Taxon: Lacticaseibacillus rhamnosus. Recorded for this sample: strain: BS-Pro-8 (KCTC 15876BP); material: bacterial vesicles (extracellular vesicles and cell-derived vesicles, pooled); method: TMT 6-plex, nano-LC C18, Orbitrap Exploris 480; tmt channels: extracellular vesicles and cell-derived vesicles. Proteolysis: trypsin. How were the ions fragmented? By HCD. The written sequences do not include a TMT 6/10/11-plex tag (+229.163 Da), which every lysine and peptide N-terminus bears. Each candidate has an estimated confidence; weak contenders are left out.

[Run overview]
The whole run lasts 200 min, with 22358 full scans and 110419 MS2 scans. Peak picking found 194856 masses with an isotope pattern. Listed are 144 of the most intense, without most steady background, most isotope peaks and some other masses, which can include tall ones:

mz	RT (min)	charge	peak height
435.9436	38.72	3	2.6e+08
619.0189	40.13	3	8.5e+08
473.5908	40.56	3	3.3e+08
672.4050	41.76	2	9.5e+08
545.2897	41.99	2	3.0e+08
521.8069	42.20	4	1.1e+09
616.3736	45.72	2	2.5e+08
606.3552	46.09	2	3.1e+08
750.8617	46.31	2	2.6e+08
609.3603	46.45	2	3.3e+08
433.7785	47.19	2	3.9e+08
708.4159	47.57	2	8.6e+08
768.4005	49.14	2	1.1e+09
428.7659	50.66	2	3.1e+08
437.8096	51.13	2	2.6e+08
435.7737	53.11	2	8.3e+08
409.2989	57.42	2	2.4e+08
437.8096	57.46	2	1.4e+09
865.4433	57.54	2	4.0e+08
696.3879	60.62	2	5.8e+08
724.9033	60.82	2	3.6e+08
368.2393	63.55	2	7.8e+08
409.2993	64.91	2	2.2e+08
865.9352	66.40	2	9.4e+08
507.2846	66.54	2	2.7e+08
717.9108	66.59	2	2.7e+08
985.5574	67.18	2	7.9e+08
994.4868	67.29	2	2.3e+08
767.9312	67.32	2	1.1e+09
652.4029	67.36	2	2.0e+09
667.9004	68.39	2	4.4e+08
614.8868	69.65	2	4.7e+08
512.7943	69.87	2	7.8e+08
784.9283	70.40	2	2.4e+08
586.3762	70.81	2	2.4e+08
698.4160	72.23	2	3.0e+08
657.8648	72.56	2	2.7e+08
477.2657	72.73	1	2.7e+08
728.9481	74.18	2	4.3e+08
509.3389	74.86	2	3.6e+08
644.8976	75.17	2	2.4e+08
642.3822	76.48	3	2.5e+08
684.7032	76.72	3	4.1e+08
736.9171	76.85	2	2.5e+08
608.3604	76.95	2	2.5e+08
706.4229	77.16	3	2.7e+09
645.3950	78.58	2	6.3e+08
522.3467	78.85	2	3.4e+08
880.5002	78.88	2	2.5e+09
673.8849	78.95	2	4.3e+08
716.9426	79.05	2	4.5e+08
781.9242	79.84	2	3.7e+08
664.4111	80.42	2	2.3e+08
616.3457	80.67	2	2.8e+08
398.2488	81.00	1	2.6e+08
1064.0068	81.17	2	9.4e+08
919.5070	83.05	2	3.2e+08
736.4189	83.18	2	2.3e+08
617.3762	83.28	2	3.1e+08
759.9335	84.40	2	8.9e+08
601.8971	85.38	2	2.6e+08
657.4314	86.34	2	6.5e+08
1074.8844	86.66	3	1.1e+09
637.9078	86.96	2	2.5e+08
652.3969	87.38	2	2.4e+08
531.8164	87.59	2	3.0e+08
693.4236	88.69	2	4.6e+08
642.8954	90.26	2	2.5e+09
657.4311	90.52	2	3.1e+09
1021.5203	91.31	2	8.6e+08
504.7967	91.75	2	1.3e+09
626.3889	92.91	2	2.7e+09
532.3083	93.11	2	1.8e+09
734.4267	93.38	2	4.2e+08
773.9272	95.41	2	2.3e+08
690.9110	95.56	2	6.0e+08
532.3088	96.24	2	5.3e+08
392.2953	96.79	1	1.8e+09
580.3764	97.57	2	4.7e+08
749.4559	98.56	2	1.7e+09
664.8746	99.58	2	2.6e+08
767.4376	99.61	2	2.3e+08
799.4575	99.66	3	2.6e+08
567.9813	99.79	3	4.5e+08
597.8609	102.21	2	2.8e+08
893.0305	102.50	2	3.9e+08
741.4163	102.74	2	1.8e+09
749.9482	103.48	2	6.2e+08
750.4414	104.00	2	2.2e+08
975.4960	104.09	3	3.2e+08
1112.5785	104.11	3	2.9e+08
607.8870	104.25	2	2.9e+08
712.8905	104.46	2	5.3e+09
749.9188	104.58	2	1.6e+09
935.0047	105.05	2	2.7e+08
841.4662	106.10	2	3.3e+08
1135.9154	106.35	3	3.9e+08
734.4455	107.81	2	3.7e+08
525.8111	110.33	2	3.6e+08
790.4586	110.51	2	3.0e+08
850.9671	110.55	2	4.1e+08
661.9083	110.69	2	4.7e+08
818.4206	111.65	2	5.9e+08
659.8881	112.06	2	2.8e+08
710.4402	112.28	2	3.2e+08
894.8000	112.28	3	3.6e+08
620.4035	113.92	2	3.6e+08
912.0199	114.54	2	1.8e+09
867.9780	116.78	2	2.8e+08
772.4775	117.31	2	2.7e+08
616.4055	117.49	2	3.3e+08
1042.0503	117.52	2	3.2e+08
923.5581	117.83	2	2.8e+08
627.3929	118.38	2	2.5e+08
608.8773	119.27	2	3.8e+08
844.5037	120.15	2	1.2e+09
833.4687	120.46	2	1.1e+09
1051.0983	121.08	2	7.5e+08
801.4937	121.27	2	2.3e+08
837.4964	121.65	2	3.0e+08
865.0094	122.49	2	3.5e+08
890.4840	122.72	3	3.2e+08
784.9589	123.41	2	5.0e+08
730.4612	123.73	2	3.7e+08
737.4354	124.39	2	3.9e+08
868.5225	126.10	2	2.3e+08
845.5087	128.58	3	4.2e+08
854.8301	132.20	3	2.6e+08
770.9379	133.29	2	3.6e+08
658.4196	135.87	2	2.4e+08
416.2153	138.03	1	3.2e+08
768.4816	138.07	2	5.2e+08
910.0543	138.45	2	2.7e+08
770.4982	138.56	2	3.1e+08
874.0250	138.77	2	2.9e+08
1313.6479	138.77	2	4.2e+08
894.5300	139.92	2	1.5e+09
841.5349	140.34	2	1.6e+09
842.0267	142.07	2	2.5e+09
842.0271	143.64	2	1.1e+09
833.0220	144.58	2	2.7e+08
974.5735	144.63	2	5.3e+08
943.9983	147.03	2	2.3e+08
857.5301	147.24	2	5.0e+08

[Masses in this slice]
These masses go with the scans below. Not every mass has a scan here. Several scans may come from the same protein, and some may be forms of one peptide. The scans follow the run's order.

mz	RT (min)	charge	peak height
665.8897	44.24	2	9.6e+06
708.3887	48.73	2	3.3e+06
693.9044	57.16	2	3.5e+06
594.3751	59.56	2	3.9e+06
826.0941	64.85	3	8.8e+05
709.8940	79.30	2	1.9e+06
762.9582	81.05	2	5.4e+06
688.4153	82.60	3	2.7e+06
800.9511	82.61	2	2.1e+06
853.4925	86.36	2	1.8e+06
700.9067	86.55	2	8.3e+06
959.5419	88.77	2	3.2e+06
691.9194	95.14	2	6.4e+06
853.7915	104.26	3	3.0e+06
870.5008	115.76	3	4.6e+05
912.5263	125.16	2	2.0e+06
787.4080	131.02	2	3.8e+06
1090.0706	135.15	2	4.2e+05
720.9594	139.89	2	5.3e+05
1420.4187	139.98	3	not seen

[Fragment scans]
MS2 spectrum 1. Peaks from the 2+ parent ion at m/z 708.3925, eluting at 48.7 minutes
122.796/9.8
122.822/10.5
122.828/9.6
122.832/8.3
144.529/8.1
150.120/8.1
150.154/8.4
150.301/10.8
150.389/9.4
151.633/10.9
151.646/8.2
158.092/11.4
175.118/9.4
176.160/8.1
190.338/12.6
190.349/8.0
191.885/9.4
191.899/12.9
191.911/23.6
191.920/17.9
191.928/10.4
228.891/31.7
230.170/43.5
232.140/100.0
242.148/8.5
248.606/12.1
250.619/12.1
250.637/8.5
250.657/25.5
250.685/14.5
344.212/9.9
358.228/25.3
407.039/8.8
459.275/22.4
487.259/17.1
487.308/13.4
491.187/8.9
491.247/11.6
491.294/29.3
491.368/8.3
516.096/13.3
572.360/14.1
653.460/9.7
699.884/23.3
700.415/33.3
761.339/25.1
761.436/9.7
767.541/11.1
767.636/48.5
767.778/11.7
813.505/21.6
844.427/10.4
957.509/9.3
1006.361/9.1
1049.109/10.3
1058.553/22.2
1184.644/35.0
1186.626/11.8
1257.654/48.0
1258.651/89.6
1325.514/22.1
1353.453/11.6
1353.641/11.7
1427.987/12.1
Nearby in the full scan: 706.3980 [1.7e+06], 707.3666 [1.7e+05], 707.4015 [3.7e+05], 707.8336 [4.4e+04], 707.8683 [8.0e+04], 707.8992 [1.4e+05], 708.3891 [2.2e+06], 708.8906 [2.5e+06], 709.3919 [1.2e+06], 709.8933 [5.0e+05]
Assignment: QTLQIQQDGR
ID confidence: firm, 99%
Ion assignments: 232.140 = y2 | 230.170 = whole tag | 1184.644 = b8 | 700.415 = b4 | 358.228 = b1 | 699.884 = prec-NH3++ | 459.275 = b2 | 1058.553 = y9 | 813.505 = b5 | 572.360 = b3 | 158.092 = y1-NH3 | 844.427 = y7 | 175.118 = y1 | 957.509 = y8

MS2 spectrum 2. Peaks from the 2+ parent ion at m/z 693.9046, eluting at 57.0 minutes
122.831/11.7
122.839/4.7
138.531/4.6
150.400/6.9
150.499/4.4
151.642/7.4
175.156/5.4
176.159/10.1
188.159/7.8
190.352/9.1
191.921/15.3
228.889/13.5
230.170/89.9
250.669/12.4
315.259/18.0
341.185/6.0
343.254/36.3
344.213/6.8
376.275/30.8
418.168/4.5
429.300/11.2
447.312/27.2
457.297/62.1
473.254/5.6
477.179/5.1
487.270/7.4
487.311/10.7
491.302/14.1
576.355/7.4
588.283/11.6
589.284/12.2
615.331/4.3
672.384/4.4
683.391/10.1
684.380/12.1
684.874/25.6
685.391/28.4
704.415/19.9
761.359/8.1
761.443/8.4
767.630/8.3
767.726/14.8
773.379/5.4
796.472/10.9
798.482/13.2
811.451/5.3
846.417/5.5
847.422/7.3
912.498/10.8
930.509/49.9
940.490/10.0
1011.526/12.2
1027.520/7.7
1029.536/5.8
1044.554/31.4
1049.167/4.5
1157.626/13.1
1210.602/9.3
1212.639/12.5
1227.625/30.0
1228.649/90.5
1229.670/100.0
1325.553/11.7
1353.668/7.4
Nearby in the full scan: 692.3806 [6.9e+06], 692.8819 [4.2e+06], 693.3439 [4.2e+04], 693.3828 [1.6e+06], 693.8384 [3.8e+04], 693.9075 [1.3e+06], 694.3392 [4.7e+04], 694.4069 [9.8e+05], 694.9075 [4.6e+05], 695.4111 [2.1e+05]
Assignment: LNPEQEAK
ID confidence: firm, 99%
Ion assignments: 230.170 = whole tag | 457.297 = b2 | 930.509 = y6 | 343.254 = b1 | 1044.554 = y7 | 376.275 = y1 | 685.391 = prec-NH3++ | 447.312 = y2 | 704.415 = y4 | 315.259 = a1 | 1011.526 = b7 | 429.300 = a2 | 912.498 = y6-H2O | 683.391 = b4 | 940.490 = b6 | 1027.520 = y7-NH3 | 576.355 = y3 | 811.451 = b5

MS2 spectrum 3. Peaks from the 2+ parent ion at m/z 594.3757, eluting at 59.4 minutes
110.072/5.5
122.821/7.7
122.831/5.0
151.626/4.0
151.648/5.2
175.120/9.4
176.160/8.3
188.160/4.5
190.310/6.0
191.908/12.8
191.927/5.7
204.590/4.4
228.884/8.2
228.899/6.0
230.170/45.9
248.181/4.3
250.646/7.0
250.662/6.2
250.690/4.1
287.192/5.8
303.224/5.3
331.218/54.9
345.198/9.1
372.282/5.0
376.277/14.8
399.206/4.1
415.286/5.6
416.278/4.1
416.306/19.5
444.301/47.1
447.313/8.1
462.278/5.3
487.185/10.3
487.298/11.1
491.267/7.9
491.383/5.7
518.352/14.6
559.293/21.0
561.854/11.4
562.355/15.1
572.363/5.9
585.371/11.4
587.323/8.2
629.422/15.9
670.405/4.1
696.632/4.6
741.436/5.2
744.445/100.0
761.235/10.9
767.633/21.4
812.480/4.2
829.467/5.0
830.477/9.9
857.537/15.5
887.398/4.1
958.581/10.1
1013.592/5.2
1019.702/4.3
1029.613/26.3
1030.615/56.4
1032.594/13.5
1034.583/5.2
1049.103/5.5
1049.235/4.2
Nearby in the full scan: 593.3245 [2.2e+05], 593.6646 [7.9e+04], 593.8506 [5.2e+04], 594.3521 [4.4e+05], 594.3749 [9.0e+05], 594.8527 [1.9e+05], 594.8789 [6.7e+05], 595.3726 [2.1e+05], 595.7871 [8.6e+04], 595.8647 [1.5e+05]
Assignment: TIPEAAK
ID confidence: tentative, 55%
Ion assignments: 744.445 = y5 | 331.218 = b1 | 444.301 = b2 | 230.170 = whole tag | 416.306 = a2 | 857.537 = y6 | 376.277 = y1 | 518.352 = y3 | 585.371 = prec-H2O++ | 447.313 = y2 | 303.224 = a1 | 741.436 = b5 | 812.480 = b6 | 670.405 = b4

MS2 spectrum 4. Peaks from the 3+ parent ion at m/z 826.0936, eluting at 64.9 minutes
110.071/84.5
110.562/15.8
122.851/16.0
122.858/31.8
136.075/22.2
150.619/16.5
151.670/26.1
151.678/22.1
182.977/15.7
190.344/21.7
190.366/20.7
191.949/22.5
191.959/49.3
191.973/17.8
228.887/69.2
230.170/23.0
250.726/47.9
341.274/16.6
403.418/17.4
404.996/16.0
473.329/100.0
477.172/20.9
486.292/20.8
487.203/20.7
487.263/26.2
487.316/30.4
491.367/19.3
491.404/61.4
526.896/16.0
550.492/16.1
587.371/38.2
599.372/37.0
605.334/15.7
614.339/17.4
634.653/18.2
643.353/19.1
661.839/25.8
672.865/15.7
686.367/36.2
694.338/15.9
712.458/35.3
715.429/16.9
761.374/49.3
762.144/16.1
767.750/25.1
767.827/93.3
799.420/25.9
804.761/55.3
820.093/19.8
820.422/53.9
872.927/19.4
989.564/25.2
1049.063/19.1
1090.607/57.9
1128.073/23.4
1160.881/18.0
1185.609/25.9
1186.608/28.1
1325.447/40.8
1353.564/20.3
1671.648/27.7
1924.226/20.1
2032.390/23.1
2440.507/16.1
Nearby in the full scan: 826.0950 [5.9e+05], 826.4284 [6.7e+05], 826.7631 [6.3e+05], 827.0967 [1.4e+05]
Assignment: QQLLNYTHGSM[+15.9949]NEQNPK
ID confidence: firm, 99%
Ion assignments: 473.329 = y2 | 110.071 = imm(H) | 1090.607 = b7 | 804.761 = prec-CH4SO+++ | 820.422 = prec-NH3+++ | 587.371 = y3 | 599.372 = b3 | 686.367 = b10++ | 712.458 = b4 | 1186.608 = y9-CH4SO iso1 | 1185.609 = y9-CH4SO | 989.564 = b6 | 230.170 = whole tag | 136.075 = imm(Y) | 486.292 = b2 | 820.093 = prec-H2O+++ | 614.339 = b8++ | 715.429 = y4 | 605.334 = b8-H2O++

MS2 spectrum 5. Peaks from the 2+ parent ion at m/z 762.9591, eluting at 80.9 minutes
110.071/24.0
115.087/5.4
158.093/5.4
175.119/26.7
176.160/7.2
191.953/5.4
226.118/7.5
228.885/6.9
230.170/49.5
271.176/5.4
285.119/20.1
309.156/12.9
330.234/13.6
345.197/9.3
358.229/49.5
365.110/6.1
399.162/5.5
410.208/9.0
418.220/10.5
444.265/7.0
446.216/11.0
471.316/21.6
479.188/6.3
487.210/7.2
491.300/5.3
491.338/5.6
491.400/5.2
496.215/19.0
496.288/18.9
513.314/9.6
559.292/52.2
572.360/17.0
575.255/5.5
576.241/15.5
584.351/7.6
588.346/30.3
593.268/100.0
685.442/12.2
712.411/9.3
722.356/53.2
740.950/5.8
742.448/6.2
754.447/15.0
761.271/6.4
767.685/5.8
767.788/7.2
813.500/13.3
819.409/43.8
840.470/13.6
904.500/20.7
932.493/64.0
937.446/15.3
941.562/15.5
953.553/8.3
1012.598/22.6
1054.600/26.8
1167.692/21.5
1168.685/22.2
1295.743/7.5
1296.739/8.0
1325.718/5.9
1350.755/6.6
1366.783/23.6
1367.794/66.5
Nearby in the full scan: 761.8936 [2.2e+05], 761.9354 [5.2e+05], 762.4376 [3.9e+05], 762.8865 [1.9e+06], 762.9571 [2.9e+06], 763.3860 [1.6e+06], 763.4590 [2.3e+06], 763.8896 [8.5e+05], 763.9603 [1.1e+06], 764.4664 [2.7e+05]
Assignment: QITIQQAPQIR
ID confidence: firm, 99%
Ion assignments: 230.170 = whole tag | 358.229 = b1 | 1054.600 = y9 | 175.119 = y1 | 1012.598 = b7 | 471.316 = b2 | 1167.692 = y10 | 496.288 = y4-NH3 | 572.360 = b3 | 941.562 = b6 | 754.447 = prec-NH3++ | 840.470 = y7 | 330.234 = a1 | 813.500 = b5 | 685.442 = b4 | 513.314 = y4 | 712.411 = y6 | 953.553 = y8 | 584.351 = y5 | 158.093 = y1-NH3 | 271.176 = y2-NH3

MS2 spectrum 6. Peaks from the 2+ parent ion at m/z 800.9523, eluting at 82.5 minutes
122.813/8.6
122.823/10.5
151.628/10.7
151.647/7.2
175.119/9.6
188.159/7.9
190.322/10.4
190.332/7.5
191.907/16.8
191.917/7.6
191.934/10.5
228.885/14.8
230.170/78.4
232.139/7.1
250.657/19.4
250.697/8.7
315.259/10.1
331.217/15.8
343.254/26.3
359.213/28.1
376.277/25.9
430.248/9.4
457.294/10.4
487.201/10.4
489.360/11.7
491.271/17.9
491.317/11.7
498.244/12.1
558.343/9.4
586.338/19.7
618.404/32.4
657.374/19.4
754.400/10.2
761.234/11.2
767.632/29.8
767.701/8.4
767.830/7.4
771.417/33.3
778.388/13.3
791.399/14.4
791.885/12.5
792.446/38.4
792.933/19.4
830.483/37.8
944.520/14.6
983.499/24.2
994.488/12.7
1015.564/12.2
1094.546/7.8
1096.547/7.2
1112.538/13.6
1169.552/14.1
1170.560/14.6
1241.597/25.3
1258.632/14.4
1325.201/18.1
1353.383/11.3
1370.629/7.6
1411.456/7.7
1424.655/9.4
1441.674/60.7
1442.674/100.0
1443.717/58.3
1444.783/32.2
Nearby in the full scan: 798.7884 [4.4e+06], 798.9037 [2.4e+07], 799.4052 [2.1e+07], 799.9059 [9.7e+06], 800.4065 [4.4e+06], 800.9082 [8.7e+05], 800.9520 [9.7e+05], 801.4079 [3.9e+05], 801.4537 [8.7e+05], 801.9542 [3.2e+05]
Assignment: LNEANPDELK
ID confidence: firm, 99%
Ion assignments: 230.170 = whole tag | 792.446 = prec-NH3++ | 830.483 = y5 | 771.417 = b5 | 618.404 = y3 | 343.254 = b1 | 376.277 = y1 | 983.499 = b7 | 586.338 = b3 | 657.374 = b4 | 944.520 = y6 | 1258.632 = y9 | 1112.538 = b8 | 1015.564 = y7 | 489.360 = y2 | 457.294 = b2 | 754.400 = b5-NH3 | 315.259 = a1 | 558.343 = a3 | 1094.546 = b8-H2O

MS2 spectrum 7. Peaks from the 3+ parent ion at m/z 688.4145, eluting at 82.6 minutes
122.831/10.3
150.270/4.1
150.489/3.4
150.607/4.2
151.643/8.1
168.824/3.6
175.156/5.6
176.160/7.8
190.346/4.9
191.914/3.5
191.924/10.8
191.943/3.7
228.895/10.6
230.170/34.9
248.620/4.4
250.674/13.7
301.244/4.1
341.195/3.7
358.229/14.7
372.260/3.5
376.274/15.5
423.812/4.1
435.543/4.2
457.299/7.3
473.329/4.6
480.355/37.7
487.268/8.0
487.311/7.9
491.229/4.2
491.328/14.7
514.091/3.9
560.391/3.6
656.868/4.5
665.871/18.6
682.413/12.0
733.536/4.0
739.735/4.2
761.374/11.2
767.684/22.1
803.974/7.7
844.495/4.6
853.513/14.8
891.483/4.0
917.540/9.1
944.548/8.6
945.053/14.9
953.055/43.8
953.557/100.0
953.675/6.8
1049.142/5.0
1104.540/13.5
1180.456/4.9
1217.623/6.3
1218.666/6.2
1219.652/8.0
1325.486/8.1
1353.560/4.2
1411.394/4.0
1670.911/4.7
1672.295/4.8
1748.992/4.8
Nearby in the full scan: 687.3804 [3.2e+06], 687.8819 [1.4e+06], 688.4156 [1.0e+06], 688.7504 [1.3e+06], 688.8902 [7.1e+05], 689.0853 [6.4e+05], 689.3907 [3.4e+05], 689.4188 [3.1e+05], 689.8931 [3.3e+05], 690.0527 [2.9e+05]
Assignment: QVSETTNDLLKK
ID confidence: firm, 99%
Ion assignments: 480.355 = y4++ | 230.170 = whole tag | 376.274 = y1 | 853.513 = y11++ | 358.229 = b1 | 1104.540 = b8 | 682.413 = prec-H2O+++ | 803.974 = y10++ | 457.299 = b2 | 1217.623 = b9 | 844.495 = b11++ | 423.812 = y3++ | 733.536 = y2

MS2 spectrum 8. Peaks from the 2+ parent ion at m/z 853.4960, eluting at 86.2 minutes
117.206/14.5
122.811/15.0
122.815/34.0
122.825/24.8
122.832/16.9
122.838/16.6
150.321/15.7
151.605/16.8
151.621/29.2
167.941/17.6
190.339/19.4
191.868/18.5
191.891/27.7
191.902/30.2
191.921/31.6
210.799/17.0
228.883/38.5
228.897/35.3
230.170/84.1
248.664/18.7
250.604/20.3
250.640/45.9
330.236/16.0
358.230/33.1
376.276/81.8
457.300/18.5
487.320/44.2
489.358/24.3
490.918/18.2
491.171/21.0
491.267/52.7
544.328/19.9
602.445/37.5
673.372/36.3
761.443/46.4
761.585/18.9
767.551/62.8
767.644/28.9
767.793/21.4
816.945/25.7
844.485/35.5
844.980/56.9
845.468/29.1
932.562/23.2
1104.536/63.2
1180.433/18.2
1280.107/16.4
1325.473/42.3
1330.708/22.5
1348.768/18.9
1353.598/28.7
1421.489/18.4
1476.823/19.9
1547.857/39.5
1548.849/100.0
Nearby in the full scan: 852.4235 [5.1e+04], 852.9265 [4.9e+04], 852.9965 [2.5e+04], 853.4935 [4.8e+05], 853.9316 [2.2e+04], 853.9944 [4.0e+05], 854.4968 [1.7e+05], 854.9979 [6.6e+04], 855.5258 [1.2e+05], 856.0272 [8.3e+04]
Relative to scan 7, this peptide measures about 357.24 Da lighter. Recurring here: scan 7's b1, b2, b8 and y1.
Assignment: QVSETTNDLLK
ID confidence: firm, 99%
Ion assignments: 230.170 = whole tag | 376.276 = y1 | 1104.536 = b8 | 844.980 = prec-NH3++ | 602.445 = y3 | 673.372 = b4 | 844.485 = prec-H2O++ | 358.230 = b1 | 489.358 = y2 | 932.562 = y6 | 1330.708 = b10 | 544.328 = b3 | 457.300 = b2 | 330.236 = a1

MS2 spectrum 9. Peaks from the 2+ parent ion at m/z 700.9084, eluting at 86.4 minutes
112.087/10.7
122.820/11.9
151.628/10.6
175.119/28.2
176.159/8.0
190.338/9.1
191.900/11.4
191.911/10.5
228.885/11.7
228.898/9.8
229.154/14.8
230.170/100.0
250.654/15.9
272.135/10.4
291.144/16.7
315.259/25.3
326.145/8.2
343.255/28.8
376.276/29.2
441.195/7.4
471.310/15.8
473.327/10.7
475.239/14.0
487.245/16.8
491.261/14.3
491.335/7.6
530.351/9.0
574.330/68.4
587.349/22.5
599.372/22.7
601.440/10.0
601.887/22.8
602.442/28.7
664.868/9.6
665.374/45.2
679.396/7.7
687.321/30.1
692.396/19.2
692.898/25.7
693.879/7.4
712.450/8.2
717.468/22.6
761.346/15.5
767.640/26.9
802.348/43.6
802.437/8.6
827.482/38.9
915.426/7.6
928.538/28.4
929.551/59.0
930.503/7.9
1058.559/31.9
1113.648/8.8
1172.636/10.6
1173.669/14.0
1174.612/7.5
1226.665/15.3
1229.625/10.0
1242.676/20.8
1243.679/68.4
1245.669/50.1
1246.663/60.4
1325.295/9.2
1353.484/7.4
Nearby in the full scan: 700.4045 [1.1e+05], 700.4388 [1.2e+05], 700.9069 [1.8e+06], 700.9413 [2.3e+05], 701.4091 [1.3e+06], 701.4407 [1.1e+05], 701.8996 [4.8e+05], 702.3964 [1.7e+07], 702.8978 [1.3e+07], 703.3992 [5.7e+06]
Assignment: IGAQIDTIANR
ID confidence: firm, 99%
Ion assignments: 230.170 = whole tag | 574.330 = y5 | 827.482 = b6 | 1058.559 = y10 | 343.255 = b1 | 928.538 = b7 | 175.119 = y1 | 692.898 = prec-NH3++ iso1 | 315.259 = a1 | 599.372 = b4 | 692.396 = prec-NH3++ | 471.310 = b3 | 112.087 = imm(R-NH3) | 272.135 = y2-NH3 | 802.437 = y7 | 712.450 = b5 | 930.503 = y8

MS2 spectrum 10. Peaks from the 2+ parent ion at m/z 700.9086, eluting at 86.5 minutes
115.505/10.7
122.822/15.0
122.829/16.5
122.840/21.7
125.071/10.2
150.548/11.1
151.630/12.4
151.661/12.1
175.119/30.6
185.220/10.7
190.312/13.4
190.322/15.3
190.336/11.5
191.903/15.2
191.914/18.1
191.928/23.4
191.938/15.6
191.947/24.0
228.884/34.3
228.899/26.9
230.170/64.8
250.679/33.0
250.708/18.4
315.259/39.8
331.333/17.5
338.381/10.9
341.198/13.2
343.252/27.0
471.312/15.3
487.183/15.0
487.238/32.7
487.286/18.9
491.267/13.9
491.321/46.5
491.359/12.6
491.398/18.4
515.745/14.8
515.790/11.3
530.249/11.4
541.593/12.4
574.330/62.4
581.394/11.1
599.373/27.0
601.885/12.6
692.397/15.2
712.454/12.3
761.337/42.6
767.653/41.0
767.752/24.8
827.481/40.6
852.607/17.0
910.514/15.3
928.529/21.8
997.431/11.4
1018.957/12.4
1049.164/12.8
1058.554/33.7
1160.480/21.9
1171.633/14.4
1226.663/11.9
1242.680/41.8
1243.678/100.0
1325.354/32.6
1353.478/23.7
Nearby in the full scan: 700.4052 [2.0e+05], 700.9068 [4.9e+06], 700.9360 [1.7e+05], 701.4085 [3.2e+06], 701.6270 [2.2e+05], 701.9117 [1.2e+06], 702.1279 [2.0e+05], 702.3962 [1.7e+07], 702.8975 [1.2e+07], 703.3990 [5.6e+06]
The same precursor as scan 9 and at about the same time. Shared peaks include scan 9's b3, b4, b5, b6, b7, y1, y5 and y10.
Assignment: IGAQIDTIANR
ID confidence: firm, 99%
Ion assignments: 230.170 = whole tag | 574.330 = y5 | 827.481 = b6 | 315.259 = a1 | 1058.554 = y10 | 175.119 = y1 | 599.373 = b4 | 343.252 = b1 | 928.529 = b7 | 471.312 = b3 | 910.514 = b7-H2O | 692.397 = prec-NH3++ | 712.454 = b5

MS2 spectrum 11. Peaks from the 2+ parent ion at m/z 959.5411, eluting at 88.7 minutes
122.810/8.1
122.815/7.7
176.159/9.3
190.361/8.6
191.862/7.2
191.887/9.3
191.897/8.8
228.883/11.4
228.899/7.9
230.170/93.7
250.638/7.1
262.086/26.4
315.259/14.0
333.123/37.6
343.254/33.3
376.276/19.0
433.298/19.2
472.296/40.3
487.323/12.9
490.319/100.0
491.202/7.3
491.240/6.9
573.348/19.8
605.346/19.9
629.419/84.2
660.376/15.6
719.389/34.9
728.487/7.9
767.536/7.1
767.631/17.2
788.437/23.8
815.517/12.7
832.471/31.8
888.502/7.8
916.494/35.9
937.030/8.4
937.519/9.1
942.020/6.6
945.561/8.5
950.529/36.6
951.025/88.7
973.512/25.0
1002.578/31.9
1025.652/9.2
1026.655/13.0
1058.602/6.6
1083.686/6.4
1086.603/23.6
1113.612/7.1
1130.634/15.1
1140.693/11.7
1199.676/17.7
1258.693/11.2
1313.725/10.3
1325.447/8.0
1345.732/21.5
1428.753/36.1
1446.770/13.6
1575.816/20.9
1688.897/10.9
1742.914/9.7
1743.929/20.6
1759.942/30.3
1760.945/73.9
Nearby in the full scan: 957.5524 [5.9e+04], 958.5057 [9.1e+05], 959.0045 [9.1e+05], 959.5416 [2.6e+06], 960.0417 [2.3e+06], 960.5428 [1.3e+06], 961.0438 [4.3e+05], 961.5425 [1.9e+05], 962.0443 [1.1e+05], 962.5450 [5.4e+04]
Assignment: LETSQQGLLNDNK
ID confidence: firm, 99%
Ion assignments: 490.319 = y2 | 230.170 = whole tag | 951.025 = prec-NH3++ | 472.296 = b2 | 950.529 = prec-H2O++ | 1428.753 = b11 | 916.494 = b6 | 719.389 = y4 | 343.254 = b1 | 1002.578 = y7 | 832.471 = y5 | 973.512 = b7 | 788.437 = b5 | 1086.603 = b8 | 1345.732 = y10 | 1575.816 = y12 | 605.346 = y3 | 573.348 = b3 | 376.276 = y1 | 1199.676 = b9 | 660.376 = b4 | 1130.634 = y8 | 315.259 = a1 | 1446.770 = y11 | 1258.693 = y9 | 1313.725 = b10 | 945.561 = y6 | 888.502 = a6 | 1113.612 = y8-NH3 | 1058.602 = a8

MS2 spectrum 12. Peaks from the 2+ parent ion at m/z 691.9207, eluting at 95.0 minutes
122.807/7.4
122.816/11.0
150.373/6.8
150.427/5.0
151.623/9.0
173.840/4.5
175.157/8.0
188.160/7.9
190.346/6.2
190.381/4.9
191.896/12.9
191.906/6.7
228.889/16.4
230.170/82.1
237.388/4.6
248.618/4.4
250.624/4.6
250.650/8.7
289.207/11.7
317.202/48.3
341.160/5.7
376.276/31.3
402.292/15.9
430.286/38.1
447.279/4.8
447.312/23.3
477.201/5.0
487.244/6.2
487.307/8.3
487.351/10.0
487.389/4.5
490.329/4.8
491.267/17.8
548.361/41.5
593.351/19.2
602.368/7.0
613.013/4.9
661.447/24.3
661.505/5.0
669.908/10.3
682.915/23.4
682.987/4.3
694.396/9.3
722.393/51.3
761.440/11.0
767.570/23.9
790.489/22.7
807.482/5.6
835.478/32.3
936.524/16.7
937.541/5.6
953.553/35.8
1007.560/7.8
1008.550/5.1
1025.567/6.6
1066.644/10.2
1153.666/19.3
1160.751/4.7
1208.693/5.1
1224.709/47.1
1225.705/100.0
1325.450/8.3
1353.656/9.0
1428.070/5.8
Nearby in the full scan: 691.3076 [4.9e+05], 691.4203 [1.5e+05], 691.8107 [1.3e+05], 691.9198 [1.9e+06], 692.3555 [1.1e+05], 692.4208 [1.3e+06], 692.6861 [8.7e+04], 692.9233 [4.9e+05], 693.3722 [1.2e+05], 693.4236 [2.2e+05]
Assignment: SIYEITAK
ID confidence: firm, 99%
Ion assignments: 230.170 = whole tag | 722.393 = b4 | 317.202 = b1 | 548.361 = y3 | 430.286 = b2 | 953.553 = y6 | 835.478 = b5 | 376.276 = y1 | 661.447 = y4 | 682.915 = prec-H2O++ | 447.312 = y2 | 790.489 = y5 | 593.351 = b3 | 936.524 = b6 | 402.292 = a2 | 289.207 = a1 | 1066.644 = y7 | 694.396 = a4 | 1007.560 = b7 | 807.482 = a5

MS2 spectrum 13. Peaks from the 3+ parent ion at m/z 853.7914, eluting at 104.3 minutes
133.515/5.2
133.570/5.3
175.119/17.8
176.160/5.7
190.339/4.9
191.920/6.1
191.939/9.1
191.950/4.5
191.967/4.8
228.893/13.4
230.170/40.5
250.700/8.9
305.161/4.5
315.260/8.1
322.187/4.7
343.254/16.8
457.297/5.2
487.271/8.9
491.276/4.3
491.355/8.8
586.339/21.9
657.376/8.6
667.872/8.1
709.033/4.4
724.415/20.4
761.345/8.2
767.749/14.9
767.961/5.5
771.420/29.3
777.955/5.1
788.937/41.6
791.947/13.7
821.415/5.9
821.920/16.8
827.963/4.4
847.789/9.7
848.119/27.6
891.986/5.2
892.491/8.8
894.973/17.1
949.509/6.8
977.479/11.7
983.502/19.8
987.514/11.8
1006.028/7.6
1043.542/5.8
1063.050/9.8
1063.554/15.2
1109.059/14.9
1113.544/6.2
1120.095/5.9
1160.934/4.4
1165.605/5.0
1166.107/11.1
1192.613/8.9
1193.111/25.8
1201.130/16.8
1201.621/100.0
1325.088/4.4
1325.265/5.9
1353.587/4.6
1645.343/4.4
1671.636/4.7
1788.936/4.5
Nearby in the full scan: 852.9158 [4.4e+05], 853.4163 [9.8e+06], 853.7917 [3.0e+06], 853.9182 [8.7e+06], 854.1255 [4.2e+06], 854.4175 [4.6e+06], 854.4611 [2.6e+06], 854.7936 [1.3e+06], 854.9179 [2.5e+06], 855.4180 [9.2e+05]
Compared with scan 6, this peptide measures about 958.46 Da heavier. Shared peaks include that scan's b1, b2, b3, b4, b5 and b7. Moved by the same mass: scan 6's y5 to 1788.936 (y13 here).
Assignment: LNEANPDELKAENNNIFR
ID confidence: firm, 99%
Ion assignments: 788.937 = y11++ | 230.170 = whole tag | 771.420 = b5 | 848.119 = prec-NH3+++ | 586.339 = b3 | 724.415 = y10++ | 983.502 = b7 | 175.119 = y1 | 894.973 = y13++ | 343.254 = b1 | 1063.554 = b15++ iso1 | 1109.059 = y17++ | 791.947 = b10++ | 987.514 = y15++ | 977.479 = y8 | 1063.050 = b15++ | 847.789 = prec-H2O+++ | 892.491 = b12++ iso1 | 657.376 = b4 | 315.260 = a1 | 667.872 = y9++ | 1006.028 = b14++ | 457.297 = b2 | 891.986 = b12++ | 322.187 = y2 | 1788.936 = y13 | 305.161 = y2-NH3

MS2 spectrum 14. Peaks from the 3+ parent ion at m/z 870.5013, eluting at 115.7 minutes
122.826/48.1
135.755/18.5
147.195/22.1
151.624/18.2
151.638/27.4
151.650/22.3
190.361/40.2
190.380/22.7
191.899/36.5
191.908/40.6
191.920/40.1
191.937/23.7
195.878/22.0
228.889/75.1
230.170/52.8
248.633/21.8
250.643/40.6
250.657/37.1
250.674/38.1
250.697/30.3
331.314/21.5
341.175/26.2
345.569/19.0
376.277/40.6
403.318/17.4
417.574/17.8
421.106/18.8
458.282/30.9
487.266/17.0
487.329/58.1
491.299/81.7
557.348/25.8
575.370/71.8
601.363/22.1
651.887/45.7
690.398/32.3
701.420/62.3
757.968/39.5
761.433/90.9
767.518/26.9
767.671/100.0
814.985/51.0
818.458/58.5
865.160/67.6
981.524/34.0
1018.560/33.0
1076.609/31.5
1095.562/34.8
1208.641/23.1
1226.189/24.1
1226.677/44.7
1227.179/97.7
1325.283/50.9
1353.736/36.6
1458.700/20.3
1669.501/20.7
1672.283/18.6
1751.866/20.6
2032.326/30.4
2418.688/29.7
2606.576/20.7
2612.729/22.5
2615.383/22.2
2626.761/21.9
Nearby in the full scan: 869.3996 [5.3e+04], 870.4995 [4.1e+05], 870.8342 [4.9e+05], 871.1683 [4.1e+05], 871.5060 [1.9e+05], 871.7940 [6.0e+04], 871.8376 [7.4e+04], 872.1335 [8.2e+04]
Assignment: IDVTKGETVLNYGADAQK
ID confidence: firm, 99%
Ion assignments: 761.433 = y5 | 575.370 = y3 | 701.420 = b9++ | 818.458 = y6 | 230.170 = whole tag | 814.985 = b11++ | 651.887 = b8++ | 376.277 = y1 | 757.968 = b10++ | 1095.562 = y8 | 981.524 = y7 | 1018.560 = y15-NH3++ | 690.398 = y4 | 1076.609 = y16++ | 458.282 = b2 | 557.348 = b3 | 1208.641 = y9 | 601.363 = b7++

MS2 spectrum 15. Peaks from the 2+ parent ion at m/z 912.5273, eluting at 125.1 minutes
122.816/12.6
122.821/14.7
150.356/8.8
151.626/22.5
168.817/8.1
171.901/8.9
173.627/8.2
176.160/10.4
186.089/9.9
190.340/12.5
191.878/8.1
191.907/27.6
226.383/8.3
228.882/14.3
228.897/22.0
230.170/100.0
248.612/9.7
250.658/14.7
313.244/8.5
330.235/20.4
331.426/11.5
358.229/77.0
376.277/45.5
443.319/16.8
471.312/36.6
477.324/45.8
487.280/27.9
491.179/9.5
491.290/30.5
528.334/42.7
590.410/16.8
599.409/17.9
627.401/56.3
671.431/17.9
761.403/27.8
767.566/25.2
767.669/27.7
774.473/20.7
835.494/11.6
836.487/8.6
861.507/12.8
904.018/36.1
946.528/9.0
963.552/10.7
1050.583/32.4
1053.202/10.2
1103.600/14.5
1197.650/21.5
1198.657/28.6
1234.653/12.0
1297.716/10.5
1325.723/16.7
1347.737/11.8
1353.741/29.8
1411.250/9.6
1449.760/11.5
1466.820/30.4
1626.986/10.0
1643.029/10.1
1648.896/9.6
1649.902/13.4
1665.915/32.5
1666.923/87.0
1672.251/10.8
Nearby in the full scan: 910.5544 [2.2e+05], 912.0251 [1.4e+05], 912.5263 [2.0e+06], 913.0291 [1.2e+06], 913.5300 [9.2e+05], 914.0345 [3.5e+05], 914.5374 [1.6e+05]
Assignment: QLGVFSQNMLTK
ID confidence: firm, 99%
Ion assignments: 230.170 = whole tag | 358.229 = b1 | 627.401 = b4 | 477.324 = y2 | 376.277 = y1 | 528.334 = b3 | 471.312 = b2 | 904.018 = prec-NH3++ | 1050.583 = y7 | 1466.820 = y11 | 1353.741 = y10 | 1198.657 = y8 iso1 | 1197.650 = y8 | 774.473 = b5 | 330.235 = a1 | 599.409 = a4 | 443.319 = a2 | 590.410 = y3 | 1103.600 = b8 | 861.507 = b6 | 1234.653 = b9 | 1347.737 = b10 | 835.494 = y5 | 963.552 = y6 | 946.528 = y6-NH3

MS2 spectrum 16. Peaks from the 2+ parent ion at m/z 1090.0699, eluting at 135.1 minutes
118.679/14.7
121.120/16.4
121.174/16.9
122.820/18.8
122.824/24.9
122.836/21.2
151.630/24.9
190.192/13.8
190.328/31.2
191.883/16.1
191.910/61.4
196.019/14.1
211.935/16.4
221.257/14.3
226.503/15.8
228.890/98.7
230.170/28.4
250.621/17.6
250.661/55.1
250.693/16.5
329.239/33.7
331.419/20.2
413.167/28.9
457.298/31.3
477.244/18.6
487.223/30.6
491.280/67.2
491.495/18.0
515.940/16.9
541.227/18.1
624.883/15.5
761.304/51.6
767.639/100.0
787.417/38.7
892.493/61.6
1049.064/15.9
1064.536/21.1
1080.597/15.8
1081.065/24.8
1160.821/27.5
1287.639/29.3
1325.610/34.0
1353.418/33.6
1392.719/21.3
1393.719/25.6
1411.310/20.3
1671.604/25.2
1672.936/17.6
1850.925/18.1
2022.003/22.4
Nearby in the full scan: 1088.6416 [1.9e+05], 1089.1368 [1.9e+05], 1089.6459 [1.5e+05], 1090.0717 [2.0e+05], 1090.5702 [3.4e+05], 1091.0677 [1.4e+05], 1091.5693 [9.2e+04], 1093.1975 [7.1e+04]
Assignment: VQSQDTGAVGDALTSLMTR
ID confidence: good, 90%
Ion assignments: 892.493 = y8 | 787.417 = b5 | 329.239 = b1 | 457.298 = b2 | 1287.639 = b11 | 230.170 = whole tag | 1393.719 = y14 iso1 | 1081.065 = prec-H2O++ | 1392.719 = y14 | 1064.536 = y10

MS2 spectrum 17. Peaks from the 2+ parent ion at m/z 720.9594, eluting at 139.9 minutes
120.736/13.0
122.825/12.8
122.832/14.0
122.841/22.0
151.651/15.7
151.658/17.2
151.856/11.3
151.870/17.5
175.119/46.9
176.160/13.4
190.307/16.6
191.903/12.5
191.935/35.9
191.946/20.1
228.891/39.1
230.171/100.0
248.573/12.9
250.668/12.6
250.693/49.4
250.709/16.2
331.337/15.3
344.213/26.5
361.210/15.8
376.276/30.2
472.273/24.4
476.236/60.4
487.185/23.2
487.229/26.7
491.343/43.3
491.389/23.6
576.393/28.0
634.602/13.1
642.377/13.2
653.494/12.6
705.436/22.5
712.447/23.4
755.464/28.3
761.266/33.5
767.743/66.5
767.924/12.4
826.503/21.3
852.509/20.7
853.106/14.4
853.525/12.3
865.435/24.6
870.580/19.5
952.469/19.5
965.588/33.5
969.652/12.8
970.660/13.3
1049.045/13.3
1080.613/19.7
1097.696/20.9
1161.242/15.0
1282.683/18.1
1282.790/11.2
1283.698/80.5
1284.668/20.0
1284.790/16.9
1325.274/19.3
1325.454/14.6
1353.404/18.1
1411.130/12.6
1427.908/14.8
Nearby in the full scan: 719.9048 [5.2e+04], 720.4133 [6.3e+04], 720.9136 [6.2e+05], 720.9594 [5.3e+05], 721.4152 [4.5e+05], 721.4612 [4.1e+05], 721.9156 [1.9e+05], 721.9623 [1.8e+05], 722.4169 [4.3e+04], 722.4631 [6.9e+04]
Assignment: NQVAIALTLLR
ID confidence: firm, 99%
Ion assignments: 230.171 = whole tag | 175.119 = y1 | 755.464 = b5 | 344.213 = b1 | 472.273 = b2 | 712.447 = prec-NH3++ | 826.503 = b6 | 1097.696 = y10 | 870.580 = y8 | 970.660 = y9 iso1 | 642.377 = b4 | 969.652 = y9

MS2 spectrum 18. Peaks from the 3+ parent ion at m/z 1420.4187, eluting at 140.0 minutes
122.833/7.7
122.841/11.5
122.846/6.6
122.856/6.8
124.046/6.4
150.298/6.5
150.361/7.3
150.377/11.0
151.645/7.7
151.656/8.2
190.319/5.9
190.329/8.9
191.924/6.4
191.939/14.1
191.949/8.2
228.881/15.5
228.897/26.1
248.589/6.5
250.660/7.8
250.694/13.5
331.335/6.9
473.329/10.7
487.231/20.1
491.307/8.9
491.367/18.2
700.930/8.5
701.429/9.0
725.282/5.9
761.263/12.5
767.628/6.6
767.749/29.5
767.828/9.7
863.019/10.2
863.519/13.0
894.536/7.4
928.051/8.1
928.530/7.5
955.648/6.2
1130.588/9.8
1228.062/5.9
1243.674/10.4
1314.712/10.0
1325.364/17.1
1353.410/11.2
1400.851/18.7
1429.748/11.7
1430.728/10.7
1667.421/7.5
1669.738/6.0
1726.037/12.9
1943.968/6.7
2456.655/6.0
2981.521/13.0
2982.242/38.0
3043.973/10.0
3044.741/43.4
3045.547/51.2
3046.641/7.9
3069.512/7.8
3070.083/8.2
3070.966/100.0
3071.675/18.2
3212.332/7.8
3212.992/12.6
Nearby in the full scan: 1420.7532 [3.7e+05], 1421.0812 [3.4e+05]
Assignment: QTNLTDDLLADPFSTATDANAEPNIPEATTAKPK with an M+1 precursor
ID confidence: speculative, 35%
Other candidates: QTNLTDDLLADPFSTATDANAEPN[+0.9840]IPEATTAKPK - speculative, 25%
The 1 Da shift has two readings: isotope or deamidation.
Ion assignments (first sequence): 1400.851 = y9 | 863.519 = y12++ iso1 | 1429.748 = b11 | 473.329 = y2 | 1243.674 = b9 | 863.019 = y12++ | 1314.712 = b10 | 1130.588 = b8 | 701.429 = y9++ iso1 | 700.930 = y9++

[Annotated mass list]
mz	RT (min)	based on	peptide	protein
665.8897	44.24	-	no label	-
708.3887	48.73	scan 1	QTLQIQQDGR	Toxic anion resistance protein (A0A853J4M5)
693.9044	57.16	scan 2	LNPEQEAK	Toxic anion resistance protein (A0A853J4M5)
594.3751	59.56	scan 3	TIPEAAK (uncertain)	Toxic anion resistance protein (A0A853J4M5), if the peptide is right
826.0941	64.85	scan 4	QQLLNYTHGSM[+15.9949]NEQNPK	Toxic anion resistance protein (A0A853J4M5)
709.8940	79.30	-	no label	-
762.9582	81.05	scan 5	QITIQQAPQIR	Toxic anion resistance protein (A0A853J4M5)
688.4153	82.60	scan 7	QVSETTNDLLKK	Toxic anion resistance protein (A0A853J4M5)
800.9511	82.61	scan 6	LNEANPDELK	Toxic anion resistance protein (A0A853J4M5)
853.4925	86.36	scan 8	QVSETTNDLLK	Toxic anion resistance protein (A0A853J4M5)
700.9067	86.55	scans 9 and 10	IGAQIDTIANR	Toxic anion resistance protein (A0A853J4M5)
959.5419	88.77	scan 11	LETSQQGLLNDNK	Toxic anion resistance protein (A0A853J4M5)
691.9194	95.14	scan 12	SIYEITAK	Toxic anion resistance protein (A0A853J4M5)
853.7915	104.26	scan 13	LNEANPDELKAENNNIFR	Toxic anion resistance protein (A0A853J4M5)
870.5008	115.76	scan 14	IDVTKGETVLNYGADAQK	Toxic anion resistance protein (A0A853J4M5)
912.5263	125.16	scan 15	QLGVFSQNMLTK	Toxic anion resistance protein (A0A853J4M5)
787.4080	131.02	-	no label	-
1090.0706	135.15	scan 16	VQSQDTGAVGDALTSLMTR	Toxic anion resistance protein (A0A853J4M5)
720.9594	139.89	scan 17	NQVAIALTLLR	Toxic anion resistance protein (A0A853J4M5)
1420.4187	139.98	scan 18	QTNLTDDLLADPFSTATDANAEPNIPEATTAKPK with an M+1 precursor (only a guess)	Toxic anion resistance protein (A0A853J4M5), if the peptide is right

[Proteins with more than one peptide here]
- Scans 1, 2, 4, 5, 6, 7, 8, 9, 10, 11, 12, 13, 14, 15, 16 and 17: 15 peptides of Toxic anion resistance protein (H0N82_08240, A0A853J4M5). These scans cover residues 43-50, 58-124, 133-140, 144-167, 243-253, 279-289, 299-310, 349-358 and 377-393 of its 398 residues. Scans 3 and 18 may belong here too.